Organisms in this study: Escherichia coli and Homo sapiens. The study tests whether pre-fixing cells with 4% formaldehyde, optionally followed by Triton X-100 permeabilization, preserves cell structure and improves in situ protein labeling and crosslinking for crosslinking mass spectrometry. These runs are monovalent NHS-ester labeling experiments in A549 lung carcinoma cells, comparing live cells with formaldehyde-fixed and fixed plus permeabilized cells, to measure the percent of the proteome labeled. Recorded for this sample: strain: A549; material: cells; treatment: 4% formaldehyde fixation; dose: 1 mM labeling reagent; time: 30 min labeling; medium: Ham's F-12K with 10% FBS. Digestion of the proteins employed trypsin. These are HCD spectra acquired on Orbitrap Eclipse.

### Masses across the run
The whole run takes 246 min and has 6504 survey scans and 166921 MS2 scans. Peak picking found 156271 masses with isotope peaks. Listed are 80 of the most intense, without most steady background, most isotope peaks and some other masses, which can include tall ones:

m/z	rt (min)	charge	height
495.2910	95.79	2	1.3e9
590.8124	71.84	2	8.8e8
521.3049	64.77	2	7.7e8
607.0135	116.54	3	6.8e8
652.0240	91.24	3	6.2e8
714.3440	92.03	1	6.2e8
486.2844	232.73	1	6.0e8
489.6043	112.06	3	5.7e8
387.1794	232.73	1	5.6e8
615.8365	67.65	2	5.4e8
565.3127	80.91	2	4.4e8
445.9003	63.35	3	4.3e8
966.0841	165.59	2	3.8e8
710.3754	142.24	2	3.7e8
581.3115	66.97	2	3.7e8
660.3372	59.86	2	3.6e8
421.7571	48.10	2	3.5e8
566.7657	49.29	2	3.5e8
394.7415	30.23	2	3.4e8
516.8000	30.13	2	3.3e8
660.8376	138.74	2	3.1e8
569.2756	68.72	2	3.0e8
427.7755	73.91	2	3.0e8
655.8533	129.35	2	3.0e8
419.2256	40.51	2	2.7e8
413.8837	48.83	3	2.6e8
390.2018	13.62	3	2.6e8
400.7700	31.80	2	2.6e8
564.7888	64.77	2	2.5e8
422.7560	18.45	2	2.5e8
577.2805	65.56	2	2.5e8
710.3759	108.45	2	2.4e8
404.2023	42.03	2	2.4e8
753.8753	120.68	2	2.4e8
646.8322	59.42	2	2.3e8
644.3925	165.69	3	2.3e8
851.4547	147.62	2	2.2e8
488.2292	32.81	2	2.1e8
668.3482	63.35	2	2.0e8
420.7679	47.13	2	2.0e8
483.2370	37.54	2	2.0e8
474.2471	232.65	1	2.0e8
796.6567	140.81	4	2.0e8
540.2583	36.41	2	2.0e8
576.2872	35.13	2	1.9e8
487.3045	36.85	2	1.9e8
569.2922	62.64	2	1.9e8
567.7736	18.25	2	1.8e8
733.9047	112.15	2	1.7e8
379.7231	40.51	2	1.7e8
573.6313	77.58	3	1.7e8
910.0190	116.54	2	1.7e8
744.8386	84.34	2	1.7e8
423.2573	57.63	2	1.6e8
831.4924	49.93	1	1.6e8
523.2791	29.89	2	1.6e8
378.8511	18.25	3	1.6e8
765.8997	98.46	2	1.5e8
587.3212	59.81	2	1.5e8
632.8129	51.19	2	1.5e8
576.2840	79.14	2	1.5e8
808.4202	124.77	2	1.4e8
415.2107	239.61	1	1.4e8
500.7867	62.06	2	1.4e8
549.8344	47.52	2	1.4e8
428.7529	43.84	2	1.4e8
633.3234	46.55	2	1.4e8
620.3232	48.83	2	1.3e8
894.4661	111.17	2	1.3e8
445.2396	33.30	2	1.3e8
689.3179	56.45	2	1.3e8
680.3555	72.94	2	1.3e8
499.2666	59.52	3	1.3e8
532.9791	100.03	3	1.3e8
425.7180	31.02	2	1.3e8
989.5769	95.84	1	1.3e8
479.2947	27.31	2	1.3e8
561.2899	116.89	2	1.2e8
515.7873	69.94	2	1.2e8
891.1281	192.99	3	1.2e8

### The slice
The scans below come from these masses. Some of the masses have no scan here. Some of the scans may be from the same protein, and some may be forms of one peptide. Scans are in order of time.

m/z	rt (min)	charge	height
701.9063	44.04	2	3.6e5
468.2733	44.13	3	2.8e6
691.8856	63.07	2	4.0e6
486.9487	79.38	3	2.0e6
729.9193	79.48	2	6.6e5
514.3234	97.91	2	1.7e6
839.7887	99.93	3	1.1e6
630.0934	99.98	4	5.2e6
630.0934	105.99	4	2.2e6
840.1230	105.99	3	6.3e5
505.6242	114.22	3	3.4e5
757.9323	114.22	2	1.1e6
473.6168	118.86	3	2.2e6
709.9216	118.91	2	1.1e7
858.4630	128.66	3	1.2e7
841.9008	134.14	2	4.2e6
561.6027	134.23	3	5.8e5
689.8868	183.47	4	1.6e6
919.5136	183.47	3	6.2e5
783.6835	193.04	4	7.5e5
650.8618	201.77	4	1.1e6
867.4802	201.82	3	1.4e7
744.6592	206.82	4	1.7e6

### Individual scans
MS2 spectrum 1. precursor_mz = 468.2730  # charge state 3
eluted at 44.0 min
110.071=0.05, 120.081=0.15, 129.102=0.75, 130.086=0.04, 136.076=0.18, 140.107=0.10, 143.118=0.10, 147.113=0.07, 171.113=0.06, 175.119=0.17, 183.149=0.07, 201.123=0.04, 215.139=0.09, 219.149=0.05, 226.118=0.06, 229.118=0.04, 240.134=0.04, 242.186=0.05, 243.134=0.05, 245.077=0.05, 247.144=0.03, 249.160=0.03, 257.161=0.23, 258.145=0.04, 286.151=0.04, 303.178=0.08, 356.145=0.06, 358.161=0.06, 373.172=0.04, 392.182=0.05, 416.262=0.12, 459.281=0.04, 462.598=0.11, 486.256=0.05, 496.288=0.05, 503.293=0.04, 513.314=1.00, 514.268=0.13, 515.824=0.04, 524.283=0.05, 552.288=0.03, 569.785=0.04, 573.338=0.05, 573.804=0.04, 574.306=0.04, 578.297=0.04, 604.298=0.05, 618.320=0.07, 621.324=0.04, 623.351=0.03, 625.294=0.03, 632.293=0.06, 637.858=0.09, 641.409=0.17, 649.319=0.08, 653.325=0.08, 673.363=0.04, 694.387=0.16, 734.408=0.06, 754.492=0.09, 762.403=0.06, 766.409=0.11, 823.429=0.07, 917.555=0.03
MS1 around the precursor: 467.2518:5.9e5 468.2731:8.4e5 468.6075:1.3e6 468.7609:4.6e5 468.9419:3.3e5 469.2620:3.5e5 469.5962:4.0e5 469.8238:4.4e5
Interpreted peaks: 175.12 y1, 303.18 y2, 416.26 y3, 513.31 y4, 257.16 y4++, 641.41 y5, 754.49 y6, 917.56 y7, 459.28 y7++, 515.82 y8++, 573.34 y9++, 637.86 y10++, 258.15 b2, 373.17 b3, 486.26 b4, 649.32 b5, 762.40 b6, 286.15 y2-NH3, 496.29 y4-NH3, 240.13 b2-H2O, 356.15 b3-NH3, 632.29 b5-NH3, 621.32 a5, 734.41 a6, 462.60 prec-NH3+++, 201.12 int. DL-CO, 229.12 int. DL, 242.19 int. LK, 245.08 int. ED, 358.16 int. EDL, 392.18 int. DLY, 136.08 immonium Y
Peptide: KEDLYLKPIQR (99%)
Protein: Elongation factor 2 (EEF2, P13639)

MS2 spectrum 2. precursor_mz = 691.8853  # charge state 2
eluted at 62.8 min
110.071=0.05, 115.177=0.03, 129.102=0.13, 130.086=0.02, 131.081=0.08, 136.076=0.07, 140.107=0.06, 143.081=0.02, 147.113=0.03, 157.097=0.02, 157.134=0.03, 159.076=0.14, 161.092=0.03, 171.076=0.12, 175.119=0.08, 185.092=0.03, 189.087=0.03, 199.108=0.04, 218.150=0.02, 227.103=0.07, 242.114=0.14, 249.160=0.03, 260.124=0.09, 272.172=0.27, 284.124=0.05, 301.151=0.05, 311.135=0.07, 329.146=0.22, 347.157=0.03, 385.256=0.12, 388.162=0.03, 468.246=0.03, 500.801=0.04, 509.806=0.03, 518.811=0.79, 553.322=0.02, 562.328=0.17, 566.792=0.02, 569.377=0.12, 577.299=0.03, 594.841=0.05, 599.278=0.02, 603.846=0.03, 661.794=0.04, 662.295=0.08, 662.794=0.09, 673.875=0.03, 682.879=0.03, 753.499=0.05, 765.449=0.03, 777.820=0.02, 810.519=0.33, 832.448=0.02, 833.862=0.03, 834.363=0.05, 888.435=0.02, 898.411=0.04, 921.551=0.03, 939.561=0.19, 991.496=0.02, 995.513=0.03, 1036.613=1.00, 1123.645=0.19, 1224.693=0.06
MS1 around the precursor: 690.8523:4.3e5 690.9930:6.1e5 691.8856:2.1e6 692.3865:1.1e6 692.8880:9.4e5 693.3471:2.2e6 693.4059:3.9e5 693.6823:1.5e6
Interpreted peaks: 175.12 y1, 272.17 y2, 385.26 y3, 569.38 y4, 753.50 y5, 810.52 y6, 939.56 y7, 1036.61 y8, 518.81 y8++, 1123.65 y9, 562.33 y9++, 1224.69 y10, 159.08 b2, 260.12 b3, 347.16 b4, 921.55 y7-H2O, 509.81 y8-H2O++, 553.32 y9-H2O++, 603.85 y10-H2O++, 242.11 b3-H2O, 329.15 b4-H2O, 131.08 a2, 682.88 prec-H2O++, 157.10 int. SP-CO, 161.09 int. TS-CO, 171.08 int. TS-H2O, 185.09 int. SP, 189.09 int. TS, 199.11 int. PE-CO, 227.10 int. PE, 284.12 int. PEG, 468.25 int. PEGK[+56.0262], 765.45 int. PEGK[+56.0262]K[+56.0262]L
Peptide: SATSPEGK[+56.0262]K[+56.0262]LPR (90%)
Protein: Elongation factor 2 (EEF2, P13639)

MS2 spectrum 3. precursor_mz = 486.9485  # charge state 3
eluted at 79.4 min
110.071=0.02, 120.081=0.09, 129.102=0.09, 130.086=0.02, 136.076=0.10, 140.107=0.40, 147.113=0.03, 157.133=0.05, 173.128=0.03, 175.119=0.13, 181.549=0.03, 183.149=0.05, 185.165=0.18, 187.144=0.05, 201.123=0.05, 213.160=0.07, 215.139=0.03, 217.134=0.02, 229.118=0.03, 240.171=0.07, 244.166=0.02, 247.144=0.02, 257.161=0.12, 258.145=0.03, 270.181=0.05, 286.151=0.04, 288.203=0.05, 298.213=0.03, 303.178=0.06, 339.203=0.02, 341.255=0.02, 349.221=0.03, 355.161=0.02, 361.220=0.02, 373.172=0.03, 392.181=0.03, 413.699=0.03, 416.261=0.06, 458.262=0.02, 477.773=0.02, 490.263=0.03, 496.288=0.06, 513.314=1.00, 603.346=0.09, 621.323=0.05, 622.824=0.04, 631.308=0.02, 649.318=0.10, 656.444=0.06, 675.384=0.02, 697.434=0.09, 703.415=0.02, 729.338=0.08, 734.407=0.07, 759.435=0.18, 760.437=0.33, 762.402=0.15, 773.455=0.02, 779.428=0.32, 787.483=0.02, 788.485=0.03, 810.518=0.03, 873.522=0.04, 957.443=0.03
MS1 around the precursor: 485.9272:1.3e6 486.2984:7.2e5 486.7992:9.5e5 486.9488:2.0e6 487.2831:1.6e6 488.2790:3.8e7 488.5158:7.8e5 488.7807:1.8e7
Compared with scan 1, the neutral mass is about 56.03 Da heavier. Recurring here: that scan's b3, b5, b6, y1, y2, y3, y4 and y4++. Moved by the same mass: scan 1's y5 to 697.43, y6 to 810.52.
Interpreted peaks: 175.12 y1, 303.18 y2, 416.26 y3, 513.31 y4, 257.16 y4++, 697.43 y5, 349.22 y5++, 810.52 y6, 258.15 b2, 373.17 b3, 649.32 b5, 762.40 b6, 286.15 y2-NH3, 496.29 y4-NH3, 355.16 b3-H2O, 631.31 b5-H2O, 621.32 a5, 734.41 a6, 201.12 int. DL-CO, 229.12 int. DL, 298.21 int. LK[+56.0262], 339.20 int. PIQ, 392.18 int. DLY, 136.08 immonium Y
Peptide: KEDLYLK[+56.0262]PIQR (90%)
Protein: Elongation factor 2 (EEF2, P13639)

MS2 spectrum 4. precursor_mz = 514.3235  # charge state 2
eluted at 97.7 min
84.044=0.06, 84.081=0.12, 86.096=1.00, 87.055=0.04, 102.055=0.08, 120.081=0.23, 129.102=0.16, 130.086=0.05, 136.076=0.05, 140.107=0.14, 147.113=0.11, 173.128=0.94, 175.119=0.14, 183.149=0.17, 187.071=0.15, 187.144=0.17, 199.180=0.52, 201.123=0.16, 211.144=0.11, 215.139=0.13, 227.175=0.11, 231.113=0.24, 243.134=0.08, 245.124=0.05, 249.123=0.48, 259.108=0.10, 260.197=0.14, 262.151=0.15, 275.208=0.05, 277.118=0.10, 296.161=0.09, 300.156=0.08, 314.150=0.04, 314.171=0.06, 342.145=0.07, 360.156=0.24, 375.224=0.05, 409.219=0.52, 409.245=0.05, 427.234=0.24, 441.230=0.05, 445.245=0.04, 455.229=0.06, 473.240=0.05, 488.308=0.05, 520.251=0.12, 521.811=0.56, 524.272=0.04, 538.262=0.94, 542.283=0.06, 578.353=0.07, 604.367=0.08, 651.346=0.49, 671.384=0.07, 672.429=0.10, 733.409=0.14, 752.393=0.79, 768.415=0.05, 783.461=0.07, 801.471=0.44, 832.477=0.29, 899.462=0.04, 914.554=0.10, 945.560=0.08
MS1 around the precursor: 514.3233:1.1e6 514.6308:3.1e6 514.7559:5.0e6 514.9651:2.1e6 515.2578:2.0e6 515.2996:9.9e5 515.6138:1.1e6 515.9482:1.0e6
Interpreted peaks: 147.11 y1, 260.20 y2, 375.22 y3, 488.31 y4, 672.43 y5, 801.47 y6, 914.55 y7, 227.18 b2, 129.10 y1-H2O, 130.09 y1-NH3, 783.46 y6-H2O, 199.18 a2, 542.28 int. EK[+56.0262]LD, 84.04 immonium E-H2O, 84.08 immonium K-NH3, 86.10 immonium L/I, 102.06 immonium E
Peptide: LIEK[+56.0262]LDIK (75%)
Protein: Elongation factor 2 (EEF2, P13639), if the peptide is right

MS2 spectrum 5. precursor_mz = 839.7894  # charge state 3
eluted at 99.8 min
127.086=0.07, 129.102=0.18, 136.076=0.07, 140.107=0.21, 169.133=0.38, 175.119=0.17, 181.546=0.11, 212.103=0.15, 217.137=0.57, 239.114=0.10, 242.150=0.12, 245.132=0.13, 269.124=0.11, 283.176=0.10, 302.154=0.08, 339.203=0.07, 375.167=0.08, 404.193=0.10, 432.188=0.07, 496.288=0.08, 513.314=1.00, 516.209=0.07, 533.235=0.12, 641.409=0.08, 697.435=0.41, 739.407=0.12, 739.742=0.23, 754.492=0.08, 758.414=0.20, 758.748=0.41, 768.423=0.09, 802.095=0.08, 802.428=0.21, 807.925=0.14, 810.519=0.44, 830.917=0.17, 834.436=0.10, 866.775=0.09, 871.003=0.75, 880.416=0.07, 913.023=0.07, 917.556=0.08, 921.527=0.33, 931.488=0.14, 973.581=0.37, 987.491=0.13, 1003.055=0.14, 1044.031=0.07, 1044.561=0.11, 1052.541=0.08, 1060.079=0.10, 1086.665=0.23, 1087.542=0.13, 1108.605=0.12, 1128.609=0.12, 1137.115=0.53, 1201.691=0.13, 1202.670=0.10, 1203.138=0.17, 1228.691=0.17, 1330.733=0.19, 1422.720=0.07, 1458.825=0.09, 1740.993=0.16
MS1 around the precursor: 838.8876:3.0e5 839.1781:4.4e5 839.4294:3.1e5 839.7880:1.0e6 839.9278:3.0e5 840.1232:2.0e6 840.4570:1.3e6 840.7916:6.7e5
Relative to scan 3, the neutral mass is about 1058.52 Da heavier. Shared peaks include scan 3's y1, y4, y5 and y6.
Interpreted peaks: 175.12 y1, 513.31 y4, 697.44 y5, 810.52 y6, 973.58 y7, 1086.67 y8, 1201.69 y9, 1330.73 y10, 1458.83 y11, 1740.99 y14, 871.00 y14++, 921.53 y15++, 1003.06 y16++, 1060.08 y17++, 1108.61 y18++, 739.41 y18+++, 1137.12 y19++, 758.41 y19+++, 802.10 y20+++, 245.13 b2, 302.15 b3, 496.29 y4-NH3, 1128.61 y19-NH3++, 217.14 a2, 212.10 int. PN, 242.15 int. IQ, 269.12 int. GPN, 283.18 int. PGK, 339.20 int. PIQ, 375.17 int. PNY, 432.19 int. GPNY, 136.08 immonium Y, 739.74 y18+++ iso1, 758.75 y19+++ iso1, 802.43 y20+++ iso1
Peptide: IMGPNYTPGKKEDLYLK[+56.0262]PIQR (90%)
Protein: Elongation factor 2 (EEF2, P13639)

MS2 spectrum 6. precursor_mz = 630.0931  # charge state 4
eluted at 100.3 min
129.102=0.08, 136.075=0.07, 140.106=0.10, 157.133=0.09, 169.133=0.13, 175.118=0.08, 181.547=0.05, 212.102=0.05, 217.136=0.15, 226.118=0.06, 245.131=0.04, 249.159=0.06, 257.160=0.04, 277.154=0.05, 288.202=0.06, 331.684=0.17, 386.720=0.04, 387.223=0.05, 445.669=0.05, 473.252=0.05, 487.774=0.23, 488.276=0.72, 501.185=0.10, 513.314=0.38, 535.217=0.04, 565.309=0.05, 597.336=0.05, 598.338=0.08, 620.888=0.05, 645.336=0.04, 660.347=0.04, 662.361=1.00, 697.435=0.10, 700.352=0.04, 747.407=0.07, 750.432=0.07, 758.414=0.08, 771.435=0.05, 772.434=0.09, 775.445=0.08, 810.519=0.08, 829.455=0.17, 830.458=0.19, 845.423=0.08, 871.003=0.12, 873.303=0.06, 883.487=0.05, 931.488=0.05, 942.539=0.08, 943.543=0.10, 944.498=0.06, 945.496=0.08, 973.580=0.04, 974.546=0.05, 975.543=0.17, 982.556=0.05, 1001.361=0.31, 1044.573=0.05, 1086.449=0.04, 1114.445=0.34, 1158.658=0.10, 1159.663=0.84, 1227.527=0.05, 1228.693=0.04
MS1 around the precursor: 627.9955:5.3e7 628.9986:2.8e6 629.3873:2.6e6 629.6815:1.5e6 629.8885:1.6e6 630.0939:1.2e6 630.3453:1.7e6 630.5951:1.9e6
Interpreted peaks: 175.12 y1, 513.31 y4, 257.16 y4++, 697.44 y5, 810.52 y6, 973.58 y7, 871.00 y14++, 758.41 y19+++, 245.13 b2, 845.42 b15-H2O++, 217.14 a2, 136.08 immonium Y
Peptide: IMGPNYTPGKKEDLYLK[+56.0262]PIQR (40%)
Protein: Elongation factor 2 (EEF2, P13639), if the peptide is right

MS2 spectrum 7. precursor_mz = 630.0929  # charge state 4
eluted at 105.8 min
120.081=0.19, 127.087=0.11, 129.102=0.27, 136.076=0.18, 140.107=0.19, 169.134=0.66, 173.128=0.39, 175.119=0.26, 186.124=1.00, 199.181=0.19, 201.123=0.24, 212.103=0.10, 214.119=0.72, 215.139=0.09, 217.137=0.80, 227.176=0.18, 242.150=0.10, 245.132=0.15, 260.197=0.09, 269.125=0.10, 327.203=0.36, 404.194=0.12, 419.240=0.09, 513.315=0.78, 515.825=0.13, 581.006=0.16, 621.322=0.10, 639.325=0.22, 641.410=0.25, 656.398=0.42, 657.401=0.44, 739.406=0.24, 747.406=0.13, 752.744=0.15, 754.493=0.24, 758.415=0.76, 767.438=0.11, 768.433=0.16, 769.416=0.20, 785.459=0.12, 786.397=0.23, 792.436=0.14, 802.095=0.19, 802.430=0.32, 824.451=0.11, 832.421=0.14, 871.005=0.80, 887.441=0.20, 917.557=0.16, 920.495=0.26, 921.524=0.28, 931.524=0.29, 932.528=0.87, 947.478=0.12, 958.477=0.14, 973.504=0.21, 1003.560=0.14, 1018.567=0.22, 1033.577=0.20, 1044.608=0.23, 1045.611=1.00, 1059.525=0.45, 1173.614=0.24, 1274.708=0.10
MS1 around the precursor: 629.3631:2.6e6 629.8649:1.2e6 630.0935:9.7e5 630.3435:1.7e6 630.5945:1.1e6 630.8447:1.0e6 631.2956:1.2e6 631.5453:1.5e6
The same neutral mass as scan 5, at another charge, but 6 min later. A modification may sit on another residue here, which would move the fragments between the two sites. Shared peaks include scan 5's b2, y1, y4, y14++, y15++, y18+++, y19+++ and y20+++.
Interpreted peaks: 175.12 y1, 513.32 y4, 641.41 y5, 754.49 y6, 917.56 y7, 515.83 y8++, 1274.71 y10, 871.01 y14++, 581.01 y14+++, 921.52 y15++, 739.41 y18+++, 758.42 y19+++, 802.10 y20+++, 245.13 b2, 785.46 y12-NH3++, 217.14 a2, 269.13 int. GPN, 136.08 immonium Y, 802.43 y20+++ iso1
Peptide: IMGPNYTPGK[+56.0262]KEDLYLKPIQR (55%) or IMGPNYTPGKK[+56.0262]EDLYLKPIQR (35%)
The doubt is over which residue is modified.
Protein: Elongation factor 2 (EEF2, P13639)

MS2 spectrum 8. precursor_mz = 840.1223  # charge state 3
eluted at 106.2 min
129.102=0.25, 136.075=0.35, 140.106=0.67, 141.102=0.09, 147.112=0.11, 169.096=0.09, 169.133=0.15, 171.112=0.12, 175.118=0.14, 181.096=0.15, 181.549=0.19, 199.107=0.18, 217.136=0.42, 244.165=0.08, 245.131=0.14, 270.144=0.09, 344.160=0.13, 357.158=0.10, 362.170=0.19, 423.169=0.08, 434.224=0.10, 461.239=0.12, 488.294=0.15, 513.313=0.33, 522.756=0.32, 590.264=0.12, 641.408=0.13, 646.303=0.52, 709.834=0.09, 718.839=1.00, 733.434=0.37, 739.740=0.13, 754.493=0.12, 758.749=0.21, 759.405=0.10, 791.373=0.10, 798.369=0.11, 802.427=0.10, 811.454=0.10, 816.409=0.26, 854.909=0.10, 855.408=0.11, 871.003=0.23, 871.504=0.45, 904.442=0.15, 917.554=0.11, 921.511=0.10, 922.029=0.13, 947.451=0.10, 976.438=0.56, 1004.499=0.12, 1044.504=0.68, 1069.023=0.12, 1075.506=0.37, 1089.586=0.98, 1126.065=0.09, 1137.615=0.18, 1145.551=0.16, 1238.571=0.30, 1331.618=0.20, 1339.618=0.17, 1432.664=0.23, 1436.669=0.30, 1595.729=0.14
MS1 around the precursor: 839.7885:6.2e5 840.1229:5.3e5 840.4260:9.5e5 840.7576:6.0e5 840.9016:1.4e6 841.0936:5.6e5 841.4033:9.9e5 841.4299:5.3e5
Interpreted peaks: 175.12 y1, 513.31 y4, 641.41 y5, 754.49 y6, 917.55 y7, 871.50 y14++, 922.03 y15++, 739.74 y18+++, 1137.62 y19++, 758.75 y19+++, 802.43 y20+++, 245.13 b2, 217.14 a2, 136.08 immonium Y
Peptide: IMGPNYTPGKK[+57.0215]EDLYLKPIQR (15%) or IMGPNYTPGK[+57.0215]KEDLYLKPIQR (15%)
The doubt is over which residue is modified.
Protein: Elongation factor 2 (EEF2, P13639), if the peptide is right

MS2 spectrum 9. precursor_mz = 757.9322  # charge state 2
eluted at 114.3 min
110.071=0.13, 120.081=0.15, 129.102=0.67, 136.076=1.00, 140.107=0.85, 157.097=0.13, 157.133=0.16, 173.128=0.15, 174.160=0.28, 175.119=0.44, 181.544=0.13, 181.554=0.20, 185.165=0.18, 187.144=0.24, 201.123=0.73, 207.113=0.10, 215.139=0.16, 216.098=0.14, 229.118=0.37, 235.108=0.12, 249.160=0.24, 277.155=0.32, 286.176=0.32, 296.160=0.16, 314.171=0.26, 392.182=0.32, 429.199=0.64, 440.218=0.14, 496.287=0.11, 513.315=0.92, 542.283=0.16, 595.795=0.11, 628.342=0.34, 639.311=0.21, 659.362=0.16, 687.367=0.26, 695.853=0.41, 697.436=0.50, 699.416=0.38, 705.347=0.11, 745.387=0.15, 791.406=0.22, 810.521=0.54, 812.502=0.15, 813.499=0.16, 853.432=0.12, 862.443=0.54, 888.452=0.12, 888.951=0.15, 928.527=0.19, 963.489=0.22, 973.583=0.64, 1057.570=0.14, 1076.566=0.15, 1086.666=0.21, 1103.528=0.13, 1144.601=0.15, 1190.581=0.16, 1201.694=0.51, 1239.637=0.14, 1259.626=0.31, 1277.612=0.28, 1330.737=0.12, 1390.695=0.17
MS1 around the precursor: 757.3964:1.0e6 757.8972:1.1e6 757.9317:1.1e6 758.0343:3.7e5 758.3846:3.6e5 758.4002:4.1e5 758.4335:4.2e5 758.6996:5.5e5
Relative to scan 3, the neutral mass is about 56.03 Da heavier. The peaks in common include that scan's y1, y4, y5 and y6. Shifted by that mass: scan 3's b2 to 314.17, b3 to 429.20, b5 to 705.35.
Interpreted peaks: 175.12 y1, 513.32 y4, 697.44 y5, 810.52 y6, 973.58 y7, 1086.67 y8, 1201.69 y9, 1330.74 y10, 314.17 b2, 429.20 b3, 542.28 b4, 705.35 b5, 496.29 y4-NH3, 296.16 b2-H2O, 157.13 a1, 286.18 a2, 392.18 int. DLY, 136.08 immonium Y
Peptide: K[+56.0262]EDLYLK[+56.0262]PIQR (85%)
Protein: Elongation factor 2 (EEF2, P13639)

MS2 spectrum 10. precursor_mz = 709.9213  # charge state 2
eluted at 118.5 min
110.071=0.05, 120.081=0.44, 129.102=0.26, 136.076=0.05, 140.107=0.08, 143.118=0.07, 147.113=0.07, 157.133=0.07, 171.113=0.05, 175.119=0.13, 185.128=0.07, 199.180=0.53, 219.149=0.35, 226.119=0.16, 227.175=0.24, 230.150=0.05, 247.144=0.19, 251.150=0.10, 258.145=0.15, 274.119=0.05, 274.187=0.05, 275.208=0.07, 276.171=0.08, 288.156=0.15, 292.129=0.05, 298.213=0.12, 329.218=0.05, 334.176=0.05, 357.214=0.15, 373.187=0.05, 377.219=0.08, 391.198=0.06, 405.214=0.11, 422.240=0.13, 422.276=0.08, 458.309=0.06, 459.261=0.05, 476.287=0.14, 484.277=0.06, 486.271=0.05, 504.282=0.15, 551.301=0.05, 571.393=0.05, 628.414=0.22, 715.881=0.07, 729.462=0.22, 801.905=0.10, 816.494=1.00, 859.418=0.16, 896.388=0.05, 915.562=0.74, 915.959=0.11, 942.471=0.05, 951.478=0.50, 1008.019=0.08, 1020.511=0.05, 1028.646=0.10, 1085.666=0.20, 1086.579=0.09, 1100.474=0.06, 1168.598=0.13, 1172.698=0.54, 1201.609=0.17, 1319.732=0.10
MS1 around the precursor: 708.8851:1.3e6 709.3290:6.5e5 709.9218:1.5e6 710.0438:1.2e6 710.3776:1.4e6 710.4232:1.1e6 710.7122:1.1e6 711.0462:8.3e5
Interpreted peaks: 175.12 y1, 274.19 y2, 458.31 y3, 571.39 y4, 628.41 y5, 729.46 y6, 816.49 y7, 915.56 y8, 1028.65 y9, 1085.67 y10, 1172.70 y11, 247.14 b2, 334.18 b3, 391.20 b4, 504.28 b5, 373.19 b4-H2O, 486.27 b5-H2O, 219.15 a2, 476.29 a5, 143.12 int. GL-CO, 171.11 int. GL, 258.15 int. SGL, 274.12 int. FSG-H2O, 288.16 int. VST, 292.13 int. FSG, 298.21 int. LK[+56.0262], 357.21 int. SGLV, 405.21 int. FSGL, 120.08 immonium F
Peptide: VFSGLVSTGLK[+56.0262]VR (90%)
Protein: Elongation factor 2 (EEF2, P13639)

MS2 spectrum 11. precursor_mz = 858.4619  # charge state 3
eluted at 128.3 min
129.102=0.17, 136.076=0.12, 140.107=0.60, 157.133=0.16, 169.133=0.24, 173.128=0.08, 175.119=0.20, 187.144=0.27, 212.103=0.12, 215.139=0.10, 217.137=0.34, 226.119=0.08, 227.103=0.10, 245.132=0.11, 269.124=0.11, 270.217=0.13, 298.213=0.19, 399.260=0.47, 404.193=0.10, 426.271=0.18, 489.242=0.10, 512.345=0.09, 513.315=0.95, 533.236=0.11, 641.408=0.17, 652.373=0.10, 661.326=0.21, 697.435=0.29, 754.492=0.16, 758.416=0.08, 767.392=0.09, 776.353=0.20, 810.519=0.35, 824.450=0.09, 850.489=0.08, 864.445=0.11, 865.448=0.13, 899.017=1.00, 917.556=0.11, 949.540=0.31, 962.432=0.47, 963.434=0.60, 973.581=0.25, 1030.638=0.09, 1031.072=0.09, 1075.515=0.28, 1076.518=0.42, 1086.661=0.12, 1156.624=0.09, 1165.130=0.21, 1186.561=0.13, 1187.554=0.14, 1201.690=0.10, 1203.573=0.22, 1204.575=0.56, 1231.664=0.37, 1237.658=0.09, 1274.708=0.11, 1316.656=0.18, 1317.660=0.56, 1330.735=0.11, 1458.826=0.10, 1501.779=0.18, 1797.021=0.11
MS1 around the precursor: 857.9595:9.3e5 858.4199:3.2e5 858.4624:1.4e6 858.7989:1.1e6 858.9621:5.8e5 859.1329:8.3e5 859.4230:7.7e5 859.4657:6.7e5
Compared with scan 5, the neutral mass is about 56.02 Da heavier. Shared peaks include scan 5's y4, y5, y6, y7, y8, y9, y10 and y11. Moved by the same mass, divided by the ion's charge: scan 5's y14 to 1797.02, y14++ to 899.02, y15++ to 949.54, y16++ to 1031.07, y19++ to 1165.13.
Interpreted peaks: 175.12 y1, 513.32 y4, 697.44 y5, 810.52 y6, 973.58 y7, 1086.66 y8, 1201.69 y9, 1330.74 y10, 1458.83 y11, 850.49 y13++, 1797.02 y14, 899.02 y14++, 949.54 y15++, 1031.07 y16++, 1165.13 y19++, 245.13 b2, 1156.62 y19-NH3++, 217.14 a2, 269.12 int. GPN, 136.08 immonium Y
Peptide: IMGPNYTPGK[+56.0262]KEDLYLK[+56.0262]PIQR (80%)
Protein: Elongation factor 2 (EEF2, P13639), if the peptide is right

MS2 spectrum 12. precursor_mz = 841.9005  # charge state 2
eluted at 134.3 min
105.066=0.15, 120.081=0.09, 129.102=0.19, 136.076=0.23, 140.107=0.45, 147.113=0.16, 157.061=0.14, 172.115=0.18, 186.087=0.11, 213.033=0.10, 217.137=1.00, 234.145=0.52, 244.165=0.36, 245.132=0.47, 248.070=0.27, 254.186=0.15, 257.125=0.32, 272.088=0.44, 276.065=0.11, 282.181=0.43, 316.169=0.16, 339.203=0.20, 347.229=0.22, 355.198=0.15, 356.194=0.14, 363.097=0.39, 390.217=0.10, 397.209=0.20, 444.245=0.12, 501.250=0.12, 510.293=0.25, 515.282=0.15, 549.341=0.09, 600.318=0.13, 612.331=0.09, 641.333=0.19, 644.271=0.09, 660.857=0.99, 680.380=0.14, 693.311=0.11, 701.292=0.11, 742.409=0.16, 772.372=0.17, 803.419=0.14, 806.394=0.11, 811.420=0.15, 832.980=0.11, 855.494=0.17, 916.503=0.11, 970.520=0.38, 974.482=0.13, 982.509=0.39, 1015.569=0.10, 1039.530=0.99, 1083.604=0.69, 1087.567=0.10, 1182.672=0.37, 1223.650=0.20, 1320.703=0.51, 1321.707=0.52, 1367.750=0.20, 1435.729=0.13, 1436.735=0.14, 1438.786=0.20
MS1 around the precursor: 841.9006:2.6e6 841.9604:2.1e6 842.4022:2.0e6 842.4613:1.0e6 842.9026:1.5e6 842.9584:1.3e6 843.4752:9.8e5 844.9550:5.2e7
Interpreted peaks: 147.11 y1, 234.15 y2, 347.23 y3, 510.29 y4, 641.33 y5, 772.37 y6, 982.51 y8, 1039.53 y9, 1223.65 y10, 612.33 y10++, 1320.70 y11, 660.86 y11++, 1435.73 y12, 248.07 b2, 363.10 b3, 644.27 b5, 701.29 b6, 129.10 y1-H2O, 339.20 int. PK[+56.0262]G, 397.21 int. DPK[+56.0262], 549.34 int. PK[+56.0262]GPL, 680.38 int. PK[+56.0262]GPLM, 136.08 immonium Y, 1321.71 y11 iso1, 1436.74 y12 iso1
Peptide: SC[+57.0215]DPK[+56.0262]GPLMMYISK (90%)
Protein: Elongation factor 2 (EEF2, P13639)

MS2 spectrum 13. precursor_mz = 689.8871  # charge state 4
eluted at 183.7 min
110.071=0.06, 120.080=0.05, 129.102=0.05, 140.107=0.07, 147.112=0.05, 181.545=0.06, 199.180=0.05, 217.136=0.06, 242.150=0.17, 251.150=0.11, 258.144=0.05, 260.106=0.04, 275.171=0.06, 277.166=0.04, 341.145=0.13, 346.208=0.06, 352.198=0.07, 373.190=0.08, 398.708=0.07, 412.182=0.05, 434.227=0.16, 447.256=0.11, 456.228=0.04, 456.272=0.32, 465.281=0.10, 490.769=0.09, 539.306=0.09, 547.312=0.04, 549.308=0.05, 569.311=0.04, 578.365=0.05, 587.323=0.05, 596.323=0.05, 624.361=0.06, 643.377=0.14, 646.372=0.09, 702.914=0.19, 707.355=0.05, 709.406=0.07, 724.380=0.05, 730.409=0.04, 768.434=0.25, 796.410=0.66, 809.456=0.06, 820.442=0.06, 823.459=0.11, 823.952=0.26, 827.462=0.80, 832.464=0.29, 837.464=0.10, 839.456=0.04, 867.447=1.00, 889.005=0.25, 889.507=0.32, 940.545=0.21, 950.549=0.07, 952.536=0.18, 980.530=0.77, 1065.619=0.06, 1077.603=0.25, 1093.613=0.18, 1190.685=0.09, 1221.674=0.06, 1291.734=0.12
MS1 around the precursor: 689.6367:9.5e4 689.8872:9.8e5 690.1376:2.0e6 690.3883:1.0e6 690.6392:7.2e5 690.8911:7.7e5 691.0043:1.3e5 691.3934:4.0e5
Interpreted peaks: 147.11 y1, 275.17 y2, 346.21 y3, 447.26 y4, 643.38 y6, 730.41 y7, 827.46 y8, 940.55 y9, 1077.60 y10, 539.31 y10++, 1190.69 y11, 1291.73 y12, 646.37 y12++, 702.91 y13++, 768.43 y14++, 832.46 y15++, 889.01 y16++, 456.27 b3, 277.17 b4++, 624.36 b5, 796.41 b7, 398.71 b7++, 867.45 b8, 434.23 b8++, 980.53 b9, 490.77 b9++, 1093.61 b10, 547.31 b10++, 1221.67 b11, 129.10 y1-H2O, 258.14 y2-NH3, 809.46 y8-H2O, 823.46 y15-H2O++, 823.95 y15-NH3++, 839.46 a8, 952.54 a9, 1065.62 a10, 242.15 int. LQ, 251.15 int. IH, 260.11 int. QM, 341.15 int. PAGD, 352.20 int. TIH, 373.19 int. LQM, 412.18 int. PAGDA, 465.28 int. ITIH, 110.07 immonium H, 889.51 y16++ iso1
Peptide: RWLPAGDALLQMITIHLPSPVTAQK (99%)
Protein: Elongation factor 2 (EEF2, P13639)

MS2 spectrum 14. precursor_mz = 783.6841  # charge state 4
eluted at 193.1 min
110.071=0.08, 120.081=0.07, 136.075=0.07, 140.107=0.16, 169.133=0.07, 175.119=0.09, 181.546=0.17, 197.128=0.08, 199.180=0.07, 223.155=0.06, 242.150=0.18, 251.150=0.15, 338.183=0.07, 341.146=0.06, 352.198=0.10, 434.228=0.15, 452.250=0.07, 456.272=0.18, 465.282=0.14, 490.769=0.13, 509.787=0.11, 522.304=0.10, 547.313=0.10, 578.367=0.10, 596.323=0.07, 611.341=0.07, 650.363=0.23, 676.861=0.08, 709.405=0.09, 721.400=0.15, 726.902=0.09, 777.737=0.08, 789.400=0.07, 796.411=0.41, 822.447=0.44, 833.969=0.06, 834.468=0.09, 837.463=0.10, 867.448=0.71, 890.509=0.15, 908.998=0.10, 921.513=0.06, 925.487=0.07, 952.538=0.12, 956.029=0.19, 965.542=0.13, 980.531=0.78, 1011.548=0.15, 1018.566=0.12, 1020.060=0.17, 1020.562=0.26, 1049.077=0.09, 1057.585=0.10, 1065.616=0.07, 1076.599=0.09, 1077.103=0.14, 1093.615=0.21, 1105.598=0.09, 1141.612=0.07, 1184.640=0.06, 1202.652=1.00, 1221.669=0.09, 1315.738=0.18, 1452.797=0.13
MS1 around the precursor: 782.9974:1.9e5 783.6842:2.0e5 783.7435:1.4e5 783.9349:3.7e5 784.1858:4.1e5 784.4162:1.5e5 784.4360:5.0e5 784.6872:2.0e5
Compared with scan 13, this peptide measures about 375.19 Da heavier. Shared peaks include scan 13's b7, b8, b8++, b9, b9++, b10, b10++ and b11. Shifted by that mass: scan 13's y1 to 522.30 (y3 here), y2 to 650.36 (y4 here), y3 to 721.40 (y5 here), y4 to 822.45 (y6 here), y6 to 1018.57 (y8 here).
Interpreted peaks: 175.12 y1, 338.18 y2, 522.30 y3, 650.36 y4, 721.40 y5, 822.45 y6, 921.51 y7, 1018.57 y8, 509.79 y8++, 1105.60 y9, 1202.65 y10, 1315.74 y11, 1452.80 y12, 726.90 y12++, 833.97 y14++, 890.51 y15++, 956.03 y16++, 1020.06 y17++, 1076.60 y18++, 456.27 b3, 796.41 b7, 867.45 b8, 434.23 b8++, 980.53 b9, 490.77 b9++, 1093.62 b10, 547.31 b10++, 1221.67 b11, 611.34 b11++, 676.86 b12++, 909.00 b16++, 965.54 b17++, 1057.59 b19++, 1184.64 y10-H2O, 1011.55 y17-NH3++, 1049.08 b19-NH3++, 952.54 a9, 1065.62 a10, 169.13 int. PV-CO, 197.13 int. PV, 223.16 int. IH-CO, 242.15 int. LQ, 251.15 int. IH, 341.15 int. PAGD, 352.20 int. TIH, 465.28 int. ITIH, 110.07 immonium H, 136.08 immonium Y, 834.47 y14++ iso1, 1020.56 y17++ iso1, 1077.10 y18++ iso1
Peptide: RWLPAGDALLQMITIHLPSPVTAQK[+56.0262]YR (90%)
Protein: Elongation factor 2 (EEF2, P13639)

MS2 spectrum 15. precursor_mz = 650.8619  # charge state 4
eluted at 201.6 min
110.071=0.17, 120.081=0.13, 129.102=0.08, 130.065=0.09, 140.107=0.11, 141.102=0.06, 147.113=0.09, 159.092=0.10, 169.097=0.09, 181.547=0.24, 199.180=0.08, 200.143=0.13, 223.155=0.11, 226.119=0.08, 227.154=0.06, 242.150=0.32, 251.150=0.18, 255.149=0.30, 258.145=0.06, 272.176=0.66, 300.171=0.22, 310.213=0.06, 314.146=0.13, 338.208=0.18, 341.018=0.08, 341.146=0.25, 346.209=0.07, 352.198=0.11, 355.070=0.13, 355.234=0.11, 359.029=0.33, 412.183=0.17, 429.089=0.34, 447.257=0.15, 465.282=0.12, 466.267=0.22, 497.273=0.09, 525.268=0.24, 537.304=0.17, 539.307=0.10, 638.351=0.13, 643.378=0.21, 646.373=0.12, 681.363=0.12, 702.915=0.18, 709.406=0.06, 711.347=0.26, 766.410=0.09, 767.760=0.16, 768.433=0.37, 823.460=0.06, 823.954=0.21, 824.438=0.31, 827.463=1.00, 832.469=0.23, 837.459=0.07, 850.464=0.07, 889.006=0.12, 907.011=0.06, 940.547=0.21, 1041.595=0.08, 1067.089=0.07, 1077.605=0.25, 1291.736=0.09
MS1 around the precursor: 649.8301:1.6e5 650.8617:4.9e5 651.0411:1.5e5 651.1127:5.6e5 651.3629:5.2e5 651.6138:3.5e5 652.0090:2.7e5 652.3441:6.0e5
Against scan 13, this peptide measures about 156.10 Da lighter. Shared peaks include that scan's y10, y10++, y12, y12++, y13++, y14++, y15++ and y16++. Shifted by that mass: scan 13's b3 to 300.17 (b2 here), b8 to 711.35 (b7 here), b9 to 824.44 (b8 here).
Interpreted peaks: 147.11 y1, 346.21 y3, 447.26 y4, 643.38 y6, 827.46 y8, 940.55 y9, 1077.61 y10, 539.31 y10++, 1291.74 y12, 646.37 y12++, 702.92 y13++, 768.43 y14++, 832.47 y15++, 889.01 y16++, 1067.09 y20++, 767.76 y22+++, 300.17 b2, 711.35 b7, 824.44 b8, 129.10 y1-H2O, 258.15 y2-NH3, 823.46 y15-H2O++, 823.95 y15-NH3++, 272.18 a2, 141.10 int. PA-CO, 169.10 int. PA, 223.16 int. IH-CO, 226.12 int. PAG, 242.15 int. LQ, 251.15 int. IH, 341.15 int. PAGD, 352.20 int. TIH, 355.23 int. LLQ, 412.18 int. PAGDA, 465.28 int. ITIH, 497.27 int. PVTAQ, 525.27 int. PAGDAL, 110.07 immonium H, 159.09 immonium W
Peptide: WLPAGDALLQMITIHLPSPVTAQK (99%)
Protein: Elongation factor 2 (EEF2, P13639)

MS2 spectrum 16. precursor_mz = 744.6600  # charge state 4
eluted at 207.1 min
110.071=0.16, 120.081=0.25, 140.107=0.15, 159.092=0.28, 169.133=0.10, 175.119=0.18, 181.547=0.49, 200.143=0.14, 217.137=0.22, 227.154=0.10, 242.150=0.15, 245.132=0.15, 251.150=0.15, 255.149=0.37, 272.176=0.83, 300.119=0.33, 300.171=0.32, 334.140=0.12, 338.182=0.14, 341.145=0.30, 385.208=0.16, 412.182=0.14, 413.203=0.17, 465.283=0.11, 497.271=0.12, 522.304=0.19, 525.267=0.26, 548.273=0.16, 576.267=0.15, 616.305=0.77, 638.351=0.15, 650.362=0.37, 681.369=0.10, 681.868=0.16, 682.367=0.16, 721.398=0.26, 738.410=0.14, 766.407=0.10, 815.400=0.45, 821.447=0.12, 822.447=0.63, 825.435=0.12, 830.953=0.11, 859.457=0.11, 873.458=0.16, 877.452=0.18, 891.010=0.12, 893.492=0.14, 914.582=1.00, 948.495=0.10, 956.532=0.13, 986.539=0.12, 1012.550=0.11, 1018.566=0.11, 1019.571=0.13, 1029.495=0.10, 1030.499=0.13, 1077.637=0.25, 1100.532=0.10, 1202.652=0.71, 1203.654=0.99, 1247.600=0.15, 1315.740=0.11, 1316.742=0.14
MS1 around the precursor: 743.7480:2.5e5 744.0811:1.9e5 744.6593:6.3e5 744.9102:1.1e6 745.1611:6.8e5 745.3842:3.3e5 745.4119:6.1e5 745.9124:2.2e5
Interpreted peaks: 175.12 y1, 338.18 y2, 522.30 y3, 650.36 y4, 721.40 y5, 822.45 y6, 1018.57 y8, 1202.65 y10, 1315.74 y11, 300.17 b2, 830.95 b15++, 272.18 a2, 341.15 int. PAGD, 385.21 int. SPVT, 412.18 int. PAGDA, 465.28 int. ITIH, 497.27 int. PVTAQ, 525.27 int. PAGDAL, 110.07 immonium H, 159.09 immonium W, 1019.57 y8 iso1, 1203.65 y10 iso1, 1316.74 y11 iso1
Peptide: WLPAGDALLQMITIHLPSPVTAQK[+56.0262]YR (40%)
Protein: Elongation factor 2 (EEF2, P13639), if the peptide is right

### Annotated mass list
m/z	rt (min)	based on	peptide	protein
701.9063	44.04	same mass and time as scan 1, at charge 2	KEDLYLKPIQR	EEF2
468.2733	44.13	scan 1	KEDLYLKPIQR	EEF2
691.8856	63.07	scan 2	SATSPEGK[+56.0262]K[+56.0262]LPR	EEF2
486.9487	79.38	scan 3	KEDLYLK[+56.0262]PIQR	EEF2
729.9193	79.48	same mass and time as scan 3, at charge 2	KEDLYLK[+56.0262]PIQR	EEF2
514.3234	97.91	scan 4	LIEK[+56.0262]LDIK (uncertain)	EEF2, if the peptide is right
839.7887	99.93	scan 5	IMGPNYTPGKKEDLYLK[+56.0262]PIQR	EEF2
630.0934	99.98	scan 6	IMGPNYTPGKKEDLYLK[+56.0262]PIQR (only a guess)	EEF2, if the peptide is right
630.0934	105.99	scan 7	IMGPNYTPGK[+56.0262]KEDLYLKPIQR (site uncertain)	EEF2
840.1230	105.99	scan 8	IMGPNYTPGKK[+57.0215]EDLYLKPIQR (only a guess)	EEF2, if the peptide is right
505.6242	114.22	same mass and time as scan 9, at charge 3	K[+56.0262]EDLYLK[+56.0262]PIQR	EEF2
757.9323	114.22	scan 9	K[+56.0262]EDLYLK[+56.0262]PIQR	EEF2
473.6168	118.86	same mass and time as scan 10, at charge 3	VFSGLVSTGLK[+56.0262]VR	EEF2
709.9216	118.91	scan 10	VFSGLVSTGLK[+56.0262]VR	EEF2
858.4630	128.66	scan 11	IMGPNYTPGK[+56.0262]KEDLYLK[+56.0262]PIQR (uncertain)	EEF2, if the peptide is right
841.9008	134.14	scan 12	SC[+57.0215]DPK[+56.0262]GPLMMYISK	EEF2
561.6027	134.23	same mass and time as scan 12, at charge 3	SC[+57.0215]DPK[+56.0262]GPLMMYISK	EEF2
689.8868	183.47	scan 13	RWLPAGDALLQMITIHLPSPVTAQK	EEF2
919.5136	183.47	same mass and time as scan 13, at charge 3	RWLPAGDALLQMITIHLPSPVTAQK	EEF2
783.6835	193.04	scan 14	RWLPAGDALLQMITIHLPSPVTAQK[+56.0262]YR	EEF2
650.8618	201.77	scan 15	WLPAGDALLQMITIHLPSPVTAQK	EEF2
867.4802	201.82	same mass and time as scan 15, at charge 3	WLPAGDALLQMITIHLPSPVTAQK	EEF2
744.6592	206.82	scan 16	WLPAGDALLQMITIHLPSPVTAQK[+56.0262]YR (only a guess)	EEF2, if the peptide is right

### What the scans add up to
- Scans 1, 2, 3, 5, 7, 9, 10, 12, 13, 14 and 15: 8 peptides of Elongation factor 2 (EEF2, P13639). These scans cover residues 276-287, 342-368, 387-400 and 416-449 of its 858 residues. Scans 4, 6, 8, 11 and 16 may belong here too.